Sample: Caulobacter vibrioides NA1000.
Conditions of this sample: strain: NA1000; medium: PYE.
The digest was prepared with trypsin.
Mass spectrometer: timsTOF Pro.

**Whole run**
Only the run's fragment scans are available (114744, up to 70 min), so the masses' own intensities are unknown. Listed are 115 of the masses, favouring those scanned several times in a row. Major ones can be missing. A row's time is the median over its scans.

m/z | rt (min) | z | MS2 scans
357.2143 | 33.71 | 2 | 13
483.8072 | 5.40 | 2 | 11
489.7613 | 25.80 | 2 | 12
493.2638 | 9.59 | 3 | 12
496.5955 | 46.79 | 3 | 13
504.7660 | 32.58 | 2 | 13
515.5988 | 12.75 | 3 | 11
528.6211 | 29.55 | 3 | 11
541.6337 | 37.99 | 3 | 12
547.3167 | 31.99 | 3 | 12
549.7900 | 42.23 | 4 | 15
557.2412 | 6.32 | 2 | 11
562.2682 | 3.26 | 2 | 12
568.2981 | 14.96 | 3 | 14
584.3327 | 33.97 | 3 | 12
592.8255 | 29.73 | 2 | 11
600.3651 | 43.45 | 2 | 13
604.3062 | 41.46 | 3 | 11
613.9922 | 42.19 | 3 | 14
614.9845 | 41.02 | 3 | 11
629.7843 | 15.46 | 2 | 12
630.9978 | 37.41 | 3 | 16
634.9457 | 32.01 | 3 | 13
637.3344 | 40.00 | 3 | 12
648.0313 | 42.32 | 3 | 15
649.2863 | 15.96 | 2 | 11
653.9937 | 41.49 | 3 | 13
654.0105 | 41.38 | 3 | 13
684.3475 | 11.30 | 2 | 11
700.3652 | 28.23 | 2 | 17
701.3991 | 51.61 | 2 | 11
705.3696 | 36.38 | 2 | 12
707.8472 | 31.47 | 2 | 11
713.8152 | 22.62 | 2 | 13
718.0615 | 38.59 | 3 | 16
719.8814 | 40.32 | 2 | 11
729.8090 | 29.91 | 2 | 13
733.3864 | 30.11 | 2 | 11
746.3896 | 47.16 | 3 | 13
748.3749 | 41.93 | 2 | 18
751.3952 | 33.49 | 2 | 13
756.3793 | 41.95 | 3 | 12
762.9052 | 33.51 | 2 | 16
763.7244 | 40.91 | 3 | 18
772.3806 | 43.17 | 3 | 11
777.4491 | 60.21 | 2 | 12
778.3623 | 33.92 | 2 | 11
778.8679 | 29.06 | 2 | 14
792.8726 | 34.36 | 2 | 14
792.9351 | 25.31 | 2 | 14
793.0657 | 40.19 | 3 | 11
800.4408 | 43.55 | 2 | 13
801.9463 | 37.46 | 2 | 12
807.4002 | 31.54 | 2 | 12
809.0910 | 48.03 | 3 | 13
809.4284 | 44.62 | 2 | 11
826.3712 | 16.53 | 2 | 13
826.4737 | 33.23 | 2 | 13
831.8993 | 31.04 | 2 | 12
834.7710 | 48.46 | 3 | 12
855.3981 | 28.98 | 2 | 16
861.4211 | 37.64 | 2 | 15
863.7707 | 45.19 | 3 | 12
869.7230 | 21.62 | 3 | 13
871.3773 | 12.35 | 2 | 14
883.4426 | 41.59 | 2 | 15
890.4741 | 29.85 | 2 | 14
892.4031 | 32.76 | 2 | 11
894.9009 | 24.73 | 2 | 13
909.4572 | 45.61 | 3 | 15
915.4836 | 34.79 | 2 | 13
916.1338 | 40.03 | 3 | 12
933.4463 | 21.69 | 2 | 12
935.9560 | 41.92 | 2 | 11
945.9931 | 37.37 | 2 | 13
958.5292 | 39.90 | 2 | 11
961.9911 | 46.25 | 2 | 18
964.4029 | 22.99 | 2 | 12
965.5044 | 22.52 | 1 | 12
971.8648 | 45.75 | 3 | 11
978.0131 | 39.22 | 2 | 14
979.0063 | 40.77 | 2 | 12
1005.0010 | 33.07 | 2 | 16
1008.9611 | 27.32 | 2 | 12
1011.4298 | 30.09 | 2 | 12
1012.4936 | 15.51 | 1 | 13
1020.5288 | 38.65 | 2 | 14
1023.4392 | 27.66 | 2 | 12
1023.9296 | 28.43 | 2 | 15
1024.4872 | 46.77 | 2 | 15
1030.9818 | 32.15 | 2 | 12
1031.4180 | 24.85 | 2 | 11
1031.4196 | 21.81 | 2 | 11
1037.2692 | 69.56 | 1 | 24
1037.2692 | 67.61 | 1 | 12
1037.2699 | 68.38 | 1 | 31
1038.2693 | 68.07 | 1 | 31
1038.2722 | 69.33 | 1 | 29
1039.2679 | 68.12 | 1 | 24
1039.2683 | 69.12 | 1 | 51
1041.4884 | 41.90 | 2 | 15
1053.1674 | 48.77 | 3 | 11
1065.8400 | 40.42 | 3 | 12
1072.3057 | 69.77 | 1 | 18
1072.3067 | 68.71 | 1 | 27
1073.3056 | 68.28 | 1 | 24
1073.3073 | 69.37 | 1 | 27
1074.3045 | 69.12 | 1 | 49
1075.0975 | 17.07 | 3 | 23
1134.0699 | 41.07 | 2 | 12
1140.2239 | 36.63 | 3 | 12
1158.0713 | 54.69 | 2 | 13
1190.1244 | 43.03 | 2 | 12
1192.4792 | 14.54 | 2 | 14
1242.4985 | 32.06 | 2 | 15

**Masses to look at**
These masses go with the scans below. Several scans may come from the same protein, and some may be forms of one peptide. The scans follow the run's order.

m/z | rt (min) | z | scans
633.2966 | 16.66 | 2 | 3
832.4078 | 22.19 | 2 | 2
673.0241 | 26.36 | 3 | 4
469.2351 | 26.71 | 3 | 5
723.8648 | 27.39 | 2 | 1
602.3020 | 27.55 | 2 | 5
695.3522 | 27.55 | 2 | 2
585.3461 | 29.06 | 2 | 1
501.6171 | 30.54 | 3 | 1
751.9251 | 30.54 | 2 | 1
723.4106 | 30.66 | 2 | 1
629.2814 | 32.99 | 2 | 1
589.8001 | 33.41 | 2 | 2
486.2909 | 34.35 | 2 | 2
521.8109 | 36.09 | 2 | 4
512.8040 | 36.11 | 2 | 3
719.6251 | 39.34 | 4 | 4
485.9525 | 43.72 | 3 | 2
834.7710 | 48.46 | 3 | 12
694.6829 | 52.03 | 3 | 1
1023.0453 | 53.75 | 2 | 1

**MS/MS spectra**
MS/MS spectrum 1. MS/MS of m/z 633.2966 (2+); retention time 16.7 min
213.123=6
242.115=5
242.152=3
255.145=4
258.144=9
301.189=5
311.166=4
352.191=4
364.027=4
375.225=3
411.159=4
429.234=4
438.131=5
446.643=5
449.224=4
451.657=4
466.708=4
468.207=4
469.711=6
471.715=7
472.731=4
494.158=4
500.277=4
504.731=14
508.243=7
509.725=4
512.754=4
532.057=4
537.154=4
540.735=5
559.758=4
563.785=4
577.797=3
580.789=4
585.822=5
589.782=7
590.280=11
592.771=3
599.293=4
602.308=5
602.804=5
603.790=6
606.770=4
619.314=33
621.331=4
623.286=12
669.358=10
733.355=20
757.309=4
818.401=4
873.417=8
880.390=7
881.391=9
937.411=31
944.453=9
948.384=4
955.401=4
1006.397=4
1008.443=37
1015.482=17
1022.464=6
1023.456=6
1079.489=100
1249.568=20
Assigned peaks: y3 (375.23); y5 (619.31); y6 (733.36); y7 (880.39); y8 (937.41); y9 (1008.44); y9²⁺ (504.73); y10 (1079.49); y11²⁺ (589.78); b3 (258.14); b10 (1006.40); y6-CH4SO (669.36); y8-CH4SO (873.42); y9-CH4SO (944.45); y9-CH4SO²⁺ (472.73); y10-CH4SO (1015.48); b4-H2O (311.17); VAA internal (242.15)
Putative IDs:
1) SVAAGM[Oxidation]NPM[Oxidation]DLK | 99%

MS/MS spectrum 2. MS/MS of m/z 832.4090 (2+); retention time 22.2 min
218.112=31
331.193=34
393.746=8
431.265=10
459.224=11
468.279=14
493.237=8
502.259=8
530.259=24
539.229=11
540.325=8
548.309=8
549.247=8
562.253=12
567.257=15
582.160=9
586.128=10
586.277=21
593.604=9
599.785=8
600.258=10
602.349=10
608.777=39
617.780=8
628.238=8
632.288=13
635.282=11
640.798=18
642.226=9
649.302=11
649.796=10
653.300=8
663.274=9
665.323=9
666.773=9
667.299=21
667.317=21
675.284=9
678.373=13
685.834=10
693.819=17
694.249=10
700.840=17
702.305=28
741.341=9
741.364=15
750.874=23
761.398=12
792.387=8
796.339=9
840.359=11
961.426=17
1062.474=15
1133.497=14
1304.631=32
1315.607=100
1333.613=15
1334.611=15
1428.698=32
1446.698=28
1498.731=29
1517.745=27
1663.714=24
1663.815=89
Assigned peaks: y2 (218.11); y3 (331.19); y6 (602.35); b4 (459.22); b5 (530.26); b7 (702.31); b10 (961.43); b11 (1062.47); b12 (1133.50); b12²⁺ (567.26); b13²⁺ (617.78); b14 (1333.61); b14²⁺ (667.32); b15 (1446.70); b16 (1517.75); b13-H2O²⁺ (608.78); b14-H2O (1315.61); b15-H2O (1428.70); b16-NH3²⁺ (750.87); a5 (502.26); precursor (1663.82); b14+i (1334.61)
Putative IDs:
1) TNDKAGDGTTTATVLAQ | 99%

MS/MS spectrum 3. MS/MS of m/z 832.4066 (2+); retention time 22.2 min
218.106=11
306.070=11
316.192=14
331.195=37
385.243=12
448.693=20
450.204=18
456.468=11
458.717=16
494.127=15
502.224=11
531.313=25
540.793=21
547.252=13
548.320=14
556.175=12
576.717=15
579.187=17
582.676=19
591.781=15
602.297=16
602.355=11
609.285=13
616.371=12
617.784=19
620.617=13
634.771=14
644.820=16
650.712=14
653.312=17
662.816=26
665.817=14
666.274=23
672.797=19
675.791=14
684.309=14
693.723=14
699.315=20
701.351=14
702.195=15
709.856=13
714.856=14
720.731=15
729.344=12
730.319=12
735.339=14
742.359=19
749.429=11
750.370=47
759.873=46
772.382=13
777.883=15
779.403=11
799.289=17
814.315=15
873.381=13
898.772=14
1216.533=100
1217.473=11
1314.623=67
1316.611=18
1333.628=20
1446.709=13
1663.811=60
Assigned peaks: y3 (331.20); y5 (531.31); y6 (602.36); b13²⁺ (617.78); b14 (1333.63); b15 (1446.71); b13-H2O (1216.53); b14-NH3 (1316.61); b15-H2O²⁺ (714.86); b16-H2O²⁺ (750.37); precursor (1663.81); ATVL internal (385.24)
Putative IDs:
1) TNDKAGDGTTTATVLAQ | 40%

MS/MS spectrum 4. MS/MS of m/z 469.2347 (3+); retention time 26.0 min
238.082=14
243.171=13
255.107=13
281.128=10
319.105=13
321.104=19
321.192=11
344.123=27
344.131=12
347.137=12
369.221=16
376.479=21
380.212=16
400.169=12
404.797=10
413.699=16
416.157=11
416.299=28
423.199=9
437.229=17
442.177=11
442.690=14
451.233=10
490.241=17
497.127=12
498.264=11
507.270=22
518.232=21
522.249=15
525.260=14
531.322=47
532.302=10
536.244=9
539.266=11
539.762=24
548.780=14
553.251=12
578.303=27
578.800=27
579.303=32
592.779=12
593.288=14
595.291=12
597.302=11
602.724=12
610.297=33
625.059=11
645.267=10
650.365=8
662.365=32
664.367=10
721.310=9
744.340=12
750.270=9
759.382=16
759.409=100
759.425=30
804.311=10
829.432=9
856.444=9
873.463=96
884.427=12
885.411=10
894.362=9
Assigned peaks: y3 (416.30); y4 (531.32); y5 (662.37); y6 (759.43); y6²⁺ (380.21); y7 (873.46); y7²⁺ (437.23); y9²⁺ (539.27); y11²⁺ (610.30); b8 (744.34); y7-NH3 (856.44); y11-CH4SO²⁺ (578.30); GM[Oxidation]N internal (319.11); AAGM[Oxidation] internal (347.14); GM[Oxidation]NP internal (416.16); y11-CH4SO²⁺+i (578.80); y11-CH4SO²⁺+2i (579.30)
Putative IDs:
1) SVAAGM[Oxidation]NPMDLKR | 99%

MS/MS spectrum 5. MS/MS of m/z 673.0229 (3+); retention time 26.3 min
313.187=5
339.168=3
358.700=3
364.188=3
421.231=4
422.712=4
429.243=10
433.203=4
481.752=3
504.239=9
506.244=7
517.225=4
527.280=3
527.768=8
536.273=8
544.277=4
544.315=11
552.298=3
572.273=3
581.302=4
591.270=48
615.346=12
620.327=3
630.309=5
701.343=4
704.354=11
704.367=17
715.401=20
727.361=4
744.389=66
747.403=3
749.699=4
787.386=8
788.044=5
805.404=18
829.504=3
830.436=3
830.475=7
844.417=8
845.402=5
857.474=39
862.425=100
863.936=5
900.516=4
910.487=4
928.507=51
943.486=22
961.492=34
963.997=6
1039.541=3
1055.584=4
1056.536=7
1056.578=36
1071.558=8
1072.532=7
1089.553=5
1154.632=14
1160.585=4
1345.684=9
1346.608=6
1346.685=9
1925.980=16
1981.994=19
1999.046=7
Assigned peaks: y4 (433.20); y5 (504.24); y6 (591.27); y7 (704.35); y8 (805.40); y9 (862.43); y10 (961.49); y11 (1089.55); y12 (1160.59); b5 (544.32); b6 (615.35); b7 (744.39); b8 (857.47); b8²⁺ (429.24); b9 (928.51); b10 (1056.58); y8-H2O (787.39); y9-H2O (844.42); y9-NH3 (845.40); y9-H2O²⁺ (422.71); y10-H2O (943.49); y11-NH3 (1072.53); y11-H2O²⁺ (536.27); b5-NH3 (527.28); b7-NH3 (727.36); b7-NH3²⁺ (364.19); b9-H2O (910.49); b10-NH3 (1039.54); a9 (900.52); IAQ internal (313.19)
Putative IDs:
1) KVTTNAEIAQVGTISANGDK | 99%

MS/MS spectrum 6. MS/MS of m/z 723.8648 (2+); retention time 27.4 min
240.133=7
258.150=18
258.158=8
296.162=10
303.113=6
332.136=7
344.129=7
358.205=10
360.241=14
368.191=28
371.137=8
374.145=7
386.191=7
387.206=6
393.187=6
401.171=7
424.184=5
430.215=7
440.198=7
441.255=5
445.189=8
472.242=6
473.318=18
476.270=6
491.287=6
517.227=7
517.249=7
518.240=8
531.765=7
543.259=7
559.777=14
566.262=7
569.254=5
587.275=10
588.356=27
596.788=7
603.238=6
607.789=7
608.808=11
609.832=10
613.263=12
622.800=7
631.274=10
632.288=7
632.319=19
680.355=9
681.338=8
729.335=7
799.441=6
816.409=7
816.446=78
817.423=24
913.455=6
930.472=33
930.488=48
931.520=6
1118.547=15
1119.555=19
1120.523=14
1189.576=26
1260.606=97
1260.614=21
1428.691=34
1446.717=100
Against scan 1, the neutral mass is about 181.14 Da heavier. The peaks in common include scan 1's b3. Shifted by that mass, divided by the ion's charge: that scan's y8 to 1118.55 (y9 here), y9 to 1189.58 (y10 here), y10 to 1260.61 (y11 here), y11²⁺ to 680.36 (y12²⁺ here).
Assigned peaks: y2 (360.24); y3 (473.32); y4 (588.36); y6 (816.45); y7 (930.49); y9 (1118.55); y9²⁺ (559.78); y10 (1189.58); y11 (1260.61); y12²⁺ (680.36); b3 (258.15); b6 (517.25); y7-NH3 (913.46); b3-H2O (240.13); b5-H2O (368.19); GMN internal (303.11); PMD internal (344.13); y9+i (1119.56)
Putative IDs:
1) SVAAGMNPMDLK[Carbamidomethyl]R | 75%

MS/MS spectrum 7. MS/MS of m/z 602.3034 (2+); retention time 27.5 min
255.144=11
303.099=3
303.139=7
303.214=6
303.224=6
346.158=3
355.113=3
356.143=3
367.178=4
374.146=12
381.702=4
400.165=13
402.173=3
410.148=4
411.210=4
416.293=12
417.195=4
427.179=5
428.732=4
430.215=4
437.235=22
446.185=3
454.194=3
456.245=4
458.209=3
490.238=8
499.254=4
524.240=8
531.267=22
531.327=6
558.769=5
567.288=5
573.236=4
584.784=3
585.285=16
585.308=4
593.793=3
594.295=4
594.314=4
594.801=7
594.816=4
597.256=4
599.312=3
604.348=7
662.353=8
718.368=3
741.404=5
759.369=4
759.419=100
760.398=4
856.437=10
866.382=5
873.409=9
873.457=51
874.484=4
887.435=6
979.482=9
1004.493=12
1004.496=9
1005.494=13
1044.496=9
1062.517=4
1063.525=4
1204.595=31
Relative to scan 4, this peptide measures about 202.09 Da lighter. Recurring here: that scan's y3, y4, y5, y6, y7 and y7²⁺.
Assigned peaks: y2 (303.21); y3 (416.29); y4 (531.33); y5 (662.35); y6 (759.42); y7 (873.46); y7²⁺ (437.24); y8 (1004.50); y9²⁺ (531.27); y6-H2O (741.40); y7-NH3 (856.44); y9-NH3 (1044.50); b5-H2O (427.18); precursor-NH3²⁺ (593.79); AGMN internal (374.15); GMNP internal (400.17); PMDLK internal (585.31); precursor-NH3²⁺+i (594.30)
Putative IDs:
1) AAGMNPMDLKR | 99%

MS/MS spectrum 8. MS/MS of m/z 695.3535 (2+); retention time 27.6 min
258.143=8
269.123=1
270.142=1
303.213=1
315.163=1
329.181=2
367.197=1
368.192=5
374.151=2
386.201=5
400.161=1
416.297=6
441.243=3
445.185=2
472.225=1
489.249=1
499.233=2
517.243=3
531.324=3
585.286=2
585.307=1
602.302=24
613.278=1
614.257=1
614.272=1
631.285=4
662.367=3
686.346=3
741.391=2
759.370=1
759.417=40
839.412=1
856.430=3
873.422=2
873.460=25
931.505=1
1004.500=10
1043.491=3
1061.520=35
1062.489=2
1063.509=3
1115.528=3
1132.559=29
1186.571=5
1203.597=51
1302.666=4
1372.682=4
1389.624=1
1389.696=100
Compared with scan 4, this peptide measures about 15.99 Da lighter. Shared peaks include that scan's y3, y4, y5, y6 and y7. Shifted by that mass, divided by the ion's charge: scan 4's y11²⁺ to 602.30.
Assigned peaks: y2 (303.21); y3 (416.30); y4 (531.32); y5 (662.37); y6 (759.42); y7 (873.46); y8 (1004.50); y9 (1061.52); y10 (1132.56); y11 (1203.60); y11²⁺ (602.30); y12 (1302.67); b3 (258.14); b4 (329.18); b5 (386.20); b6 (517.24); b7 (631.29); y7-NH3 (856.43); y10-NH3 (1115.53); y11-NH3 (1186.57); b5-H2O (368.19); b6-H2O (499.23); b7-H2O (613.28); b7-NH3 (614.26); a6 (489.25); precursor-H2O²⁺ (686.35); precursor (1389.70); AGMN internal (374.15); GMNP internal (400.16); PMDLK internal (585.31)
Putative IDs:
1) SVAAGMNPMDLKR | 99%

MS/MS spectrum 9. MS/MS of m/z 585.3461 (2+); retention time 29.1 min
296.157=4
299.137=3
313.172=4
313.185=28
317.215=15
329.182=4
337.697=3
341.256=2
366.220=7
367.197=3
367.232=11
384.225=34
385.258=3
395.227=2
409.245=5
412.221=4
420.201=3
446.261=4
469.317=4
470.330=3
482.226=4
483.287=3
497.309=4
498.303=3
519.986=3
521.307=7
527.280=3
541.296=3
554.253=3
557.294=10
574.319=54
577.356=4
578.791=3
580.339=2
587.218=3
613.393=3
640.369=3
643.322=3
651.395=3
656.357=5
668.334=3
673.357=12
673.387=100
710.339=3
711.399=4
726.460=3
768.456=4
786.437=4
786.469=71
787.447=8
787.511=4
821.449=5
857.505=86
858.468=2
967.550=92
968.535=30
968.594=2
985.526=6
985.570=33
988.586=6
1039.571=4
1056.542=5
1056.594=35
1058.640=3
Assigned peaks: y3 (317.22); y4 (446.26); y5 (574.32); y6 (673.39); y7 (786.47); y8 (857.51); y9 (985.57); y10 (1056.59); b3 (313.19); b4 (384.23); b5 (497.31); y5-NH3 (557.29); y6-NH3 (656.36); y7-H2O (768.46); y9-H2O (967.55); y9-NH3 (968.54); y10-NH3 (1039.57); b3-NH3 (296.16); b4-H2O (366.22); b4-NH3 (367.20)
Putative IDs:
1) LAQAIVQEGLK | 99%

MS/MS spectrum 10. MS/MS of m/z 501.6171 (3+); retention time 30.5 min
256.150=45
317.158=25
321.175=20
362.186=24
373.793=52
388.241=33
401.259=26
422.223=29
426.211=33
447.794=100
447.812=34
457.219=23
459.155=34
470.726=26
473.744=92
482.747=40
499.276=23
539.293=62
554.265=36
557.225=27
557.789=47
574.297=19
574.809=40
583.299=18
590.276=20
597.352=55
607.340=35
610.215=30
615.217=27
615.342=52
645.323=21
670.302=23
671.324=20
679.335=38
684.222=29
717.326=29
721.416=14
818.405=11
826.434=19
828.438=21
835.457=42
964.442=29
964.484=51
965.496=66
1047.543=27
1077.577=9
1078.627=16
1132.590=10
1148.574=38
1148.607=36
Assigned peaks: y3 (321.18); y4 (422.22); y5 (607.34); y7 (835.46); y8 (964.48); y8²⁺ (482.75); y9 (1077.58); y9²⁺ (539.29); y10 (1148.61); y10²⁺ (574.81); y8-H2O²⁺ (473.74)
Putative IDs:
1) AVAIAIEDIK[Carbamidomethyl]TSSK | 75%

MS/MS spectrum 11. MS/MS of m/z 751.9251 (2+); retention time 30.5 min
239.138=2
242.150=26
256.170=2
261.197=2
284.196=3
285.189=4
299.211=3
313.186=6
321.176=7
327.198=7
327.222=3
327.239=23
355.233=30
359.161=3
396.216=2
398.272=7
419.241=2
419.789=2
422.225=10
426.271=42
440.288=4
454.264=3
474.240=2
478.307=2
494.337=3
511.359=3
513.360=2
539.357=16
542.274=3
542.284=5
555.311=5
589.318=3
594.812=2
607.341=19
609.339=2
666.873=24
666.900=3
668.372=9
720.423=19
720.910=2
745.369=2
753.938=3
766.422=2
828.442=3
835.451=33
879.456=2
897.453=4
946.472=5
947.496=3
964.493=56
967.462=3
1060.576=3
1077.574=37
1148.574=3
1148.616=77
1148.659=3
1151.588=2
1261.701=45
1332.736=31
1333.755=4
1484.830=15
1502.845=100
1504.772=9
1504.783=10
Assigned peaks: y3 (321.18); y4 (422.23); y5 (607.34); y6 (720.42); y7 (835.45); y8 (964.49); y9 (1077.57); y10 (1148.62); y11 (1261.70); y12 (1332.74); y12²⁺ (666.87); b3 (242.15); b4 (355.23); b5 (426.27); b6 (539.36); y8-NH3²⁺ (474.24); a4 (327.24); a6 (511.36); precursor (1502.85); VAI internal (284.20)
Putative IDs:
1) AVAIAIEDIK[Carbamidomethyl]TSSK | 90%

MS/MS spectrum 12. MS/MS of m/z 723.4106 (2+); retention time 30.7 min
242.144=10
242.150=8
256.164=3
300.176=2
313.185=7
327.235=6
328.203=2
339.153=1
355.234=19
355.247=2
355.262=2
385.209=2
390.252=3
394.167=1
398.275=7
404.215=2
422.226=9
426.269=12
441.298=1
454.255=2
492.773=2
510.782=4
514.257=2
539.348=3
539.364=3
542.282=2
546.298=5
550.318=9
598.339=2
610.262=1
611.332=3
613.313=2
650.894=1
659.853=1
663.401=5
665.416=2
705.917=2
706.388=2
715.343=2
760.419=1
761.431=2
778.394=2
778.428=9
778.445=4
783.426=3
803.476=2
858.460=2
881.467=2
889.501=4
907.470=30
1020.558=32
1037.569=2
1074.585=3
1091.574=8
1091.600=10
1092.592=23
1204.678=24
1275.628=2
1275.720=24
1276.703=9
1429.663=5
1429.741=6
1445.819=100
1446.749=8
Against scan 11, the neutral mass is about 57.03 Da lighter. The peaks in common include that scan's b3, b4, b5, b6 and y4. Moved by the same mass: that scan's y5 to 550.32, y6 to 663.40, y7 to 778.43, y8 to 907.47, y9 to 1020.56.
Assigned peaks: y4 (422.23); y5 (550.32); y6 (663.40); y7 (778.43); y8 (907.47); y9 (1020.56); y9²⁺ (510.78); y10 (1091.60); y10²⁺ (546.30); y11 (1204.68); y12 (1275.72); b3 (242.15); b4 (355.23); b5 (426.27); b6 (539.35); b8 (783.43); y4-H2O (404.22); y7-H2O (760.42); y10-NH3 (1074.59); b12-NH3²⁺ (598.34); a5 (398.28); precursor (1445.82); AIA internal (256.16)
Putative IDs:
1) AVAIAIEDIKTSSK | 99%

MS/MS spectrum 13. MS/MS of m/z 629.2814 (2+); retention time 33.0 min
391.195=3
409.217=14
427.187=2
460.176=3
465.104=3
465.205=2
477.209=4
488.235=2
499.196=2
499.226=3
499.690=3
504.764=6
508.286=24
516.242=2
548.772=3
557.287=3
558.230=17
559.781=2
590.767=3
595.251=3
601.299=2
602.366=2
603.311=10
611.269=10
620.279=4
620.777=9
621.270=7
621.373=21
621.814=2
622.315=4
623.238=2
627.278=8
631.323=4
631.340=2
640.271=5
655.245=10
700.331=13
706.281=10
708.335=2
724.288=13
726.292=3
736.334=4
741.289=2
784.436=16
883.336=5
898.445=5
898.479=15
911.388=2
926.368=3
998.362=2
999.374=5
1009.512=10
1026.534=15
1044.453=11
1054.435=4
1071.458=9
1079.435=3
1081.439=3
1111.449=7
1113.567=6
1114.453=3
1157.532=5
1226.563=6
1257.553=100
Assigned peaks: nothing assigned
Putative IDs: no reliable match

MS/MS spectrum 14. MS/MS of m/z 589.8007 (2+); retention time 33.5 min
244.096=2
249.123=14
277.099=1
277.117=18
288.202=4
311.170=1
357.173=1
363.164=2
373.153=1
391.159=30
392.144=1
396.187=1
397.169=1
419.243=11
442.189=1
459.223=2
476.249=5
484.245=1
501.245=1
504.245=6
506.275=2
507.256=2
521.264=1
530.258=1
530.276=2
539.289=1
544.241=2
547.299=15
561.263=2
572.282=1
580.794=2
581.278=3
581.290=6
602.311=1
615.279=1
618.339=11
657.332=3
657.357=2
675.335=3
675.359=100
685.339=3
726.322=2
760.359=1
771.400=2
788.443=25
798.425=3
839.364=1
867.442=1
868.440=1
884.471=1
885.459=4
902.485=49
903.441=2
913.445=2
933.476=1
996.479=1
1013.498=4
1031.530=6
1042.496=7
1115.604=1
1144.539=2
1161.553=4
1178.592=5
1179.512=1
Assigned peaks: y2 (288.20); y3 (419.24); y4 (547.30); y5 (618.34); y6 (675.36); y7 (788.44); y8 (902.49); y9 (1031.53); b2 (277.12); b3 (391.16); b4 (504.25); b5 (561.26); b7 (760.36); y4-NH3 (530.28); y8-NH3 (885.46); y9-H2O²⁺ (507.26); b3-H2O (373.15); b5-NH3 (544.24); b6-NH3 (615.28); a2 (249.12); a3 (363.16); a4 (476.25); precursor-H2O²⁺ (580.79); precursor-NH3²⁺ (581.29); precursor (1178.59); ENL internal (357.17)
Putative IDs:
1) FENLGAQMIR | 99%

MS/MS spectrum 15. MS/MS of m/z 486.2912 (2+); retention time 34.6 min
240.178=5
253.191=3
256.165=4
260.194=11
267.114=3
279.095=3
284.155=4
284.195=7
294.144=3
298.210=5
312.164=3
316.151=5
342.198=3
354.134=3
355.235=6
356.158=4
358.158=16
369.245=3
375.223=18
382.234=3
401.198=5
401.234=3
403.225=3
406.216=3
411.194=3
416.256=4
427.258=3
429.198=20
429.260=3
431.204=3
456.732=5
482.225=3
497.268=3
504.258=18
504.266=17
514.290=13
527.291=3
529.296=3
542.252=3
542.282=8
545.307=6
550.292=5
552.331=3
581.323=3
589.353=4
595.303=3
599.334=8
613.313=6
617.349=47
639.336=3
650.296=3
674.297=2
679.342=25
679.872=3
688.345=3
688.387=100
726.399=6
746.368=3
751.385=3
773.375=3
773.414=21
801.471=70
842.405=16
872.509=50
Assigned peaks: y2 (260.19); y3 (375.22); y4 (504.27); y5 (617.35); y6 (688.39); y7 (801.47); y8 (872.51); b3 (284.20); b4 (355.24); y5-H2O (599.33); AIA internal (256.17); IAI internal (298.21); IED internal (358.16); IAIE internal (427.26); AIED internal (429.20)
Putative IDs:
1) VAIAIEDIK | 99%

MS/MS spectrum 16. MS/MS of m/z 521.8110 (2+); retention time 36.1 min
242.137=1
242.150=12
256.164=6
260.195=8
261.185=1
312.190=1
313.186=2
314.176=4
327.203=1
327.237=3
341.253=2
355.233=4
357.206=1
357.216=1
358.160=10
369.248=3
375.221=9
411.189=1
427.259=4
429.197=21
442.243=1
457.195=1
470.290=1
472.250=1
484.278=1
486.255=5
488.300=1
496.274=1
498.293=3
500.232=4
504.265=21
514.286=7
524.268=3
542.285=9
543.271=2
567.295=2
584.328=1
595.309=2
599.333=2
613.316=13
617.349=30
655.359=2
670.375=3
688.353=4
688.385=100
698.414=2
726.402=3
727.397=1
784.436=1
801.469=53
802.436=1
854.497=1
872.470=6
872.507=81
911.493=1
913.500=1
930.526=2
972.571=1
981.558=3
Compared with scan 15, this peptide measures about 71.04 Da heavier. Recurring here: that scan's y2, y3, y4, y5, y6, y7 and y8. Shifted by that mass: that scan's b3 to 355.23 (b4 here).
Assigned peaks: y2 (260.20); y3 (375.22); y4 (504.27); y5 (617.35); y6 (688.39); y7 (801.47); y8 (872.51); b3 (242.15); b4 (355.23); y3-H2O (357.22); y4-H2O (486.26); y5-H2O (599.33); y6-H2O (670.38); y7-NH3 (784.44); y8-H2O (854.50); a4 (327.24); AIA internal (256.16); IED internal (358.16); AIAI internal (369.25); AIED internal (429.20)
Putative IDs:
1) AVAIAIEDIK | 99%

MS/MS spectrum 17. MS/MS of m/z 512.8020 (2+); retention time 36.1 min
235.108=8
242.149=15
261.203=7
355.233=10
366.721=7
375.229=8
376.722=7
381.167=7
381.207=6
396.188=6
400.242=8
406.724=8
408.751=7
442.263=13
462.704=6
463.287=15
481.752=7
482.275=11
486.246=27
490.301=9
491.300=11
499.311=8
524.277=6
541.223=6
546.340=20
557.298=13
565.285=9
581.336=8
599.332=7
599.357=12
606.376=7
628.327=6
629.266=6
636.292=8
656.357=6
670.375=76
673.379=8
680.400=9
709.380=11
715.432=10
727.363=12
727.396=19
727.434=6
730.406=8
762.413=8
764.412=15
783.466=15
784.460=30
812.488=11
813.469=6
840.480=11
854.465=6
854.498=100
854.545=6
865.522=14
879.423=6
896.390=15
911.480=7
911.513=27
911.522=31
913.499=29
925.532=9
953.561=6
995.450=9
Compared with scan 16, this peptide measures about 18.02 Da lighter. The peaks in common include that scan's b3, b4 and y3. Shifted by that mass: that scan's y5 to 599.33, y6 to 670.38, y7 to 783.47, y8 to 854.50.
Assigned peaks: y3 (375.23); y5 (599.33); y6 (670.38); y7 (783.47); y8 (854.50); y9 (953.56); b3 (242.15); b4 (355.23); y5-H2O (581.34)
Putative IDs:
1) AVAIAIE[Dehydrated]DIK | 60%
2) AVAIAIED[Dehydrated]IK | 25%

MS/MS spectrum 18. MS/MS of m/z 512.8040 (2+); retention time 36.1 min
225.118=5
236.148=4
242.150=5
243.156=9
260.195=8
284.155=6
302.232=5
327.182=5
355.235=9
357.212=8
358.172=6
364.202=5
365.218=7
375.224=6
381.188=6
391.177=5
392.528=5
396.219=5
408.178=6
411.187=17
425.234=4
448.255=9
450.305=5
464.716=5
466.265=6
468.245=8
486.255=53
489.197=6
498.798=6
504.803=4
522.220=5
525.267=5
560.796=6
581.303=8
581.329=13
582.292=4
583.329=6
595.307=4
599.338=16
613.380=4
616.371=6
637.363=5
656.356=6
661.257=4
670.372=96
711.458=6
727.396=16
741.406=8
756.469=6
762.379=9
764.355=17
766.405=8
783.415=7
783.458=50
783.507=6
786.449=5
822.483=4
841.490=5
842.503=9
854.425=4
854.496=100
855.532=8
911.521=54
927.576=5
Compared with scan 16, the neutral mass is about 18.01 Da lighter. Shared peaks include that scan's b3, b4, y2 and y3. Moved by the same mass: that scan's y4 to 486.26, y5 to 599.34, y6 to 670.37, y7 to 783.46, y8 to 854.50.
Assigned peaks: y2 (260.20); y3 (375.22); y4 (486.26); y5 (599.34); y6 (670.37); y7 (783.46); y8 (854.50); b3 (242.15); b4 (355.24); y3-H2O (357.21); y4-H2O (468.25); y5-H2O (581.33); y6-NH3²⁺ (327.18); AIE[Dehydrated]D internal (411.19)
Putative IDs:
1) AVAIAIE[Dehydrated]DIK | 50%
2) AVAIAIED[Dehydrated]IK | 40%

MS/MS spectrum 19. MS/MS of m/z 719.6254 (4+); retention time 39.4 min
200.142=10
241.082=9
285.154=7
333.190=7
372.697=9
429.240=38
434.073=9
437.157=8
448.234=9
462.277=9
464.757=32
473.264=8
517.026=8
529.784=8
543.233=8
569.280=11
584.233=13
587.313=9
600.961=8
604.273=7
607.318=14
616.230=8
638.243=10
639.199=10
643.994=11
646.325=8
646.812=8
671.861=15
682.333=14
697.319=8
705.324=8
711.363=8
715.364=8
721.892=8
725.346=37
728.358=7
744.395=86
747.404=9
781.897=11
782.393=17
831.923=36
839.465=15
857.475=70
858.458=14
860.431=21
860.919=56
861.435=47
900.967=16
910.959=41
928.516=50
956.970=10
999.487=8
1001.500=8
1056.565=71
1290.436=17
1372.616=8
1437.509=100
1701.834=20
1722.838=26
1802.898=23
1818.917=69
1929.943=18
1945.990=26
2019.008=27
Against scan 5, this peptide measures about 858.43 Da heavier. The peaks in common include that scan's b7, b8, b8²⁺, b9 and b10. Shifted by that mass: that scan's y12 to 2019.01 (y20 here).
Assigned peaks: y4 (462.28); y7 (747.40); y12²⁺ (646.33); y14²⁺ (725.35); y15²⁺ (781.90); y17²⁺ (860.92); y18³⁺ (607.32); y20 (2019.01); y21³⁺ (711.36); b7 (744.40); b7²⁺ (372.70); b8 (857.48); b8²⁺ (429.24); b9 (928.52); b9²⁺ (464.76); b10 (1056.57); y18-NH3 (1802.90); y19-H2O (1929.94); y20-NH3²⁺ (1001.50); b8-H2O (839.47); precursor-NH3⁴⁺ (715.36); QVG internal (285.15); y15²⁺+i (782.39)
Putative IDs:
1) KVTTNAEIAQVGTISAN[Deamidated]GDKEVGEMIAK | 65%
2) KVTTNAEIAQVGTISANGDKEVGEMIAK picked at isotope +1 | 20%

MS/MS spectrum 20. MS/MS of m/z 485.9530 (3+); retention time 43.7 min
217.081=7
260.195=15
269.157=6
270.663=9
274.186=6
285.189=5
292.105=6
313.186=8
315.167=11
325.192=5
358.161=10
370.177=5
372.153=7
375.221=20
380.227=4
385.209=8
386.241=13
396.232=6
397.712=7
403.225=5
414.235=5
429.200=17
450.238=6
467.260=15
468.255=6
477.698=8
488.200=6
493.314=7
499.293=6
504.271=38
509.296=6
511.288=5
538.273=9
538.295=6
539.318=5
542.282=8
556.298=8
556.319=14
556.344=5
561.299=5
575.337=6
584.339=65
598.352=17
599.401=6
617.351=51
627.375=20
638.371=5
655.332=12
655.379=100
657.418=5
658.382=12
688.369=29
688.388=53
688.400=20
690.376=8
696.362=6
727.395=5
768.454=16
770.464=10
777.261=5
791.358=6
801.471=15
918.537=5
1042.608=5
Relative to scan 16, the neutral mass is about 413.23 Da heavier. The peaks in common include scan 16's y2, y3, y4, y5, y6 and y7. Shifted by that mass: scan 16's b3 to 655.38 (b7 here), b4 to 768.45 (b8 here).
Assigned peaks: y2 (260.20); y3 (375.22); y4 (504.27); y5 (617.35); y6 (688.39); y7 (801.47); y10 (1042.61); b4 (414.24); b6 (584.34); b7 (655.38); b8 (768.45); b4-H2O (396.23); b5-H2O (467.26); a4 (386.24); a6 (556.34); DKA internal (315.17); IED internal (358.16); AIED internal (429.20)
Putative IDs:
1) GIDKAVAIAIEDIK | 99%

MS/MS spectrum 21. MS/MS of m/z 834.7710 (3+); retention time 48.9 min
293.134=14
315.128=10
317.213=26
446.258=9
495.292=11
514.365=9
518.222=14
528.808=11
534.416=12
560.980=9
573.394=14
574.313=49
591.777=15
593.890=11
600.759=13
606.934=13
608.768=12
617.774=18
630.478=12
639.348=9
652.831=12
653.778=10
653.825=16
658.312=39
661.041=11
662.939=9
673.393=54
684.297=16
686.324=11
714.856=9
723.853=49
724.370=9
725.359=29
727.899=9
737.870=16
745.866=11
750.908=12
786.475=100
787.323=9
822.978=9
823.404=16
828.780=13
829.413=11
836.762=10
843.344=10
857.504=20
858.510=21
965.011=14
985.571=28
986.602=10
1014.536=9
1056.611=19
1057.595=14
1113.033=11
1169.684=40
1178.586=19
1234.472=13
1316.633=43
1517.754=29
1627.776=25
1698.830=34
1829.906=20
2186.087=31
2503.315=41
Compared with scan 2, the neutral mass is about 838.49 Da heavier. The peaks in common include that scan's b13²⁺ and b16. Moved by the same mass: that scan's y2 to 1056.61 (y10 here), y3 to 1169.68 (y11 here).
Assigned peaks: y3 (317.21); y4 (446.26); y5 (574.31); y6 (673.39); y7 (786.48); y8 (857.50); y9 (985.57); y10 (1056.61); y10²⁺ (528.81); y11 (1169.68); b13²⁺ (617.77); b15²⁺ (723.85); b16 (1517.75); b17²⁺ (823.40); b19 (1829.91); b20²⁺ (965.01); b22 (2186.09); b24²⁺ (1178.59); b7-H2O (684.30); b9-NH3 (843.34); b13-H2O²⁺ (608.77); b14-H2O²⁺ (658.31); b15-H2O²⁺ (714.86); b17-H2O (1627.78); b18-H2O (1698.83); precursor-H2O³⁺ (828.78); QEG internal (315.13); y8+i (858.51)
Putative IDs:
1) TNDKAGDGTTTATVLAQAIVQEGLK | 90%

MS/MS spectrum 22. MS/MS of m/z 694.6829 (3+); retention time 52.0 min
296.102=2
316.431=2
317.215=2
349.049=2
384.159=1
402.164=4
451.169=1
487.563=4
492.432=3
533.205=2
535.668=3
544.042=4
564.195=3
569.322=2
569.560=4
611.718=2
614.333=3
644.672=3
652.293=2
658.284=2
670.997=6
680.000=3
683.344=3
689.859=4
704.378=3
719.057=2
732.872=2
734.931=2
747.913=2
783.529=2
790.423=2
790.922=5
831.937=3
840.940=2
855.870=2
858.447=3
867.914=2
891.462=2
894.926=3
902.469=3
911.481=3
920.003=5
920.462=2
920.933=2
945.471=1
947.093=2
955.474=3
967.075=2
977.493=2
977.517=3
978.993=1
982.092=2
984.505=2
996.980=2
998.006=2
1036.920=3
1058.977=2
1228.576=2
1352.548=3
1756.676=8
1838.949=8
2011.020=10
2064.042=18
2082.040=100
Assigned peaks: y3 (317.22); y13²⁺ (704.38); y15²⁺ (790.42); y16²⁺ (840.94); y17²⁺ (891.46); y18 (1838.95); y19²⁺ (977.49); y20 (2011.02); b5 (402.16); y16-H2O²⁺ (831.94); y18-NH3²⁺ (911.48); y20-H2O²⁺ (996.98); b5-H2O (384.16); precursor (2082.04)
Putative IDs:
1) AGDGTTTATVLAQAIVQEGLK plus a calcium ion in place of two protons (+37.947 Da), site not determined | 40%

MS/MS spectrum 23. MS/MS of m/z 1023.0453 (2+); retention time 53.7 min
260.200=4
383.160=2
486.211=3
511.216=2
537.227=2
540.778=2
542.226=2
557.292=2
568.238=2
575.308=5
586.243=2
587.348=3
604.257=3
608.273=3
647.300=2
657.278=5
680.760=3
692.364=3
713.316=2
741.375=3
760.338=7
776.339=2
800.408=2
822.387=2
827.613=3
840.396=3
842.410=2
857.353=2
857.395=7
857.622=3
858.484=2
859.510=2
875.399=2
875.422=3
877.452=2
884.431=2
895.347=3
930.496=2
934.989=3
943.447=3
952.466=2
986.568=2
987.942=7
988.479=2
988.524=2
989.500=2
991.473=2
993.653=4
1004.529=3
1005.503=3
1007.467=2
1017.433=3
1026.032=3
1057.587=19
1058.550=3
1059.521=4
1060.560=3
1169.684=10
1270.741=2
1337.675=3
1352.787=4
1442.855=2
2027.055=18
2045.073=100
Assigned peaks: y2 (260.20); y5 (575.31); y8 (858.48); y9 (986.57); y10 (1057.59); b7 (604.26); b9 (776.34); b10 (875.40); b11 (988.48); b12 (1059.52); y5-H2O (557.29); y13-H2O (1352.79); b7-H2O (586.24); b8-H2O (657.28); b10-H2O (857.40); precursor (2045.07)
Putative IDs:
1) AGDGTTTATVLAQAIVQ[Deamidated]EGLK | 35%

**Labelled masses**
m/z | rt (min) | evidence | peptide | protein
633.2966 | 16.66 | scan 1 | SVAAGM[Oxidation]NPM[Oxidation]DLK | groEL
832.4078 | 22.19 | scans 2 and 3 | TNDKAGDGTTTATVLAQ | groEL
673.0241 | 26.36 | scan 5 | KVTTNAEIAQVGTISANGDK | groEL
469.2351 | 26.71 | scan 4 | SVAAGM[Oxidation]NPMDLKR | groEL
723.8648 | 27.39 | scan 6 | SVAAGMNPMDLK[Carbamidomethyl]R (uncertain) | groEL, if the peptide is right
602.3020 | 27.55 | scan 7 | AAGMNPMDLKR | groEL
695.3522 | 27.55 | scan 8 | SVAAGMNPMDLKR | groEL
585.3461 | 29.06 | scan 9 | LAQAIVQEGLK | groEL
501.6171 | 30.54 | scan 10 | AVAIAIEDIK[Carbamidomethyl]TSSK (uncertain) | groEL, if the peptide is right
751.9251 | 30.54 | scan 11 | AVAIAIEDIK[Carbamidomethyl]TSSK | groEL
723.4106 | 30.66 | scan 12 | AVAIAIEDIKTSSK | groEL
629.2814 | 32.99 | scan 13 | unlabelled | -
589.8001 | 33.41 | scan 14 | FENLGAQMIR | groEL
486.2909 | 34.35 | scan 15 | VAIAIEDIK | groEL
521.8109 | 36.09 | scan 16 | AVAIAIEDIK | groEL
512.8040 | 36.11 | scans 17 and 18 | AVAIAIE[Dehydrated]DIK (site uncertain) | groEL
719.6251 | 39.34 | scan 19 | KVTTNAEIAQVGTISAN[Deamidated]GDKEVGEMIAK (modification uncertain) | groEL
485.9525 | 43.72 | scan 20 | GIDKAVAIAIEDIK | groEL
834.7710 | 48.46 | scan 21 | TNDKAGDGTTTATVLAQAIVQEGLK | groEL
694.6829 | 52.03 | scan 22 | AGDGTTTATVLAQAIVQEGLK with a calcium ion in place of two protons (+37.947 Da); the site is not settled (only a guess) | groEL, if the peptide is right
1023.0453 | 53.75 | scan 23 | AGDGTTTATVLAQAIVQ[Deamidated]EGLK (only a guess) | groEL, if the peptide is right

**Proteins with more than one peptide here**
- Scans 1, 2, 4, 5, 7, 8, 9, 11, 12, 14, 15, 16, 17, 18, 19, 20 and 21: 13 peptides of Chaperonin GroEL (groEL, B8H163). These scans cover residues 66-75 and 81-164 of its 547 residues. Scans 3, 6, 10, 22 and 23 may belong here too.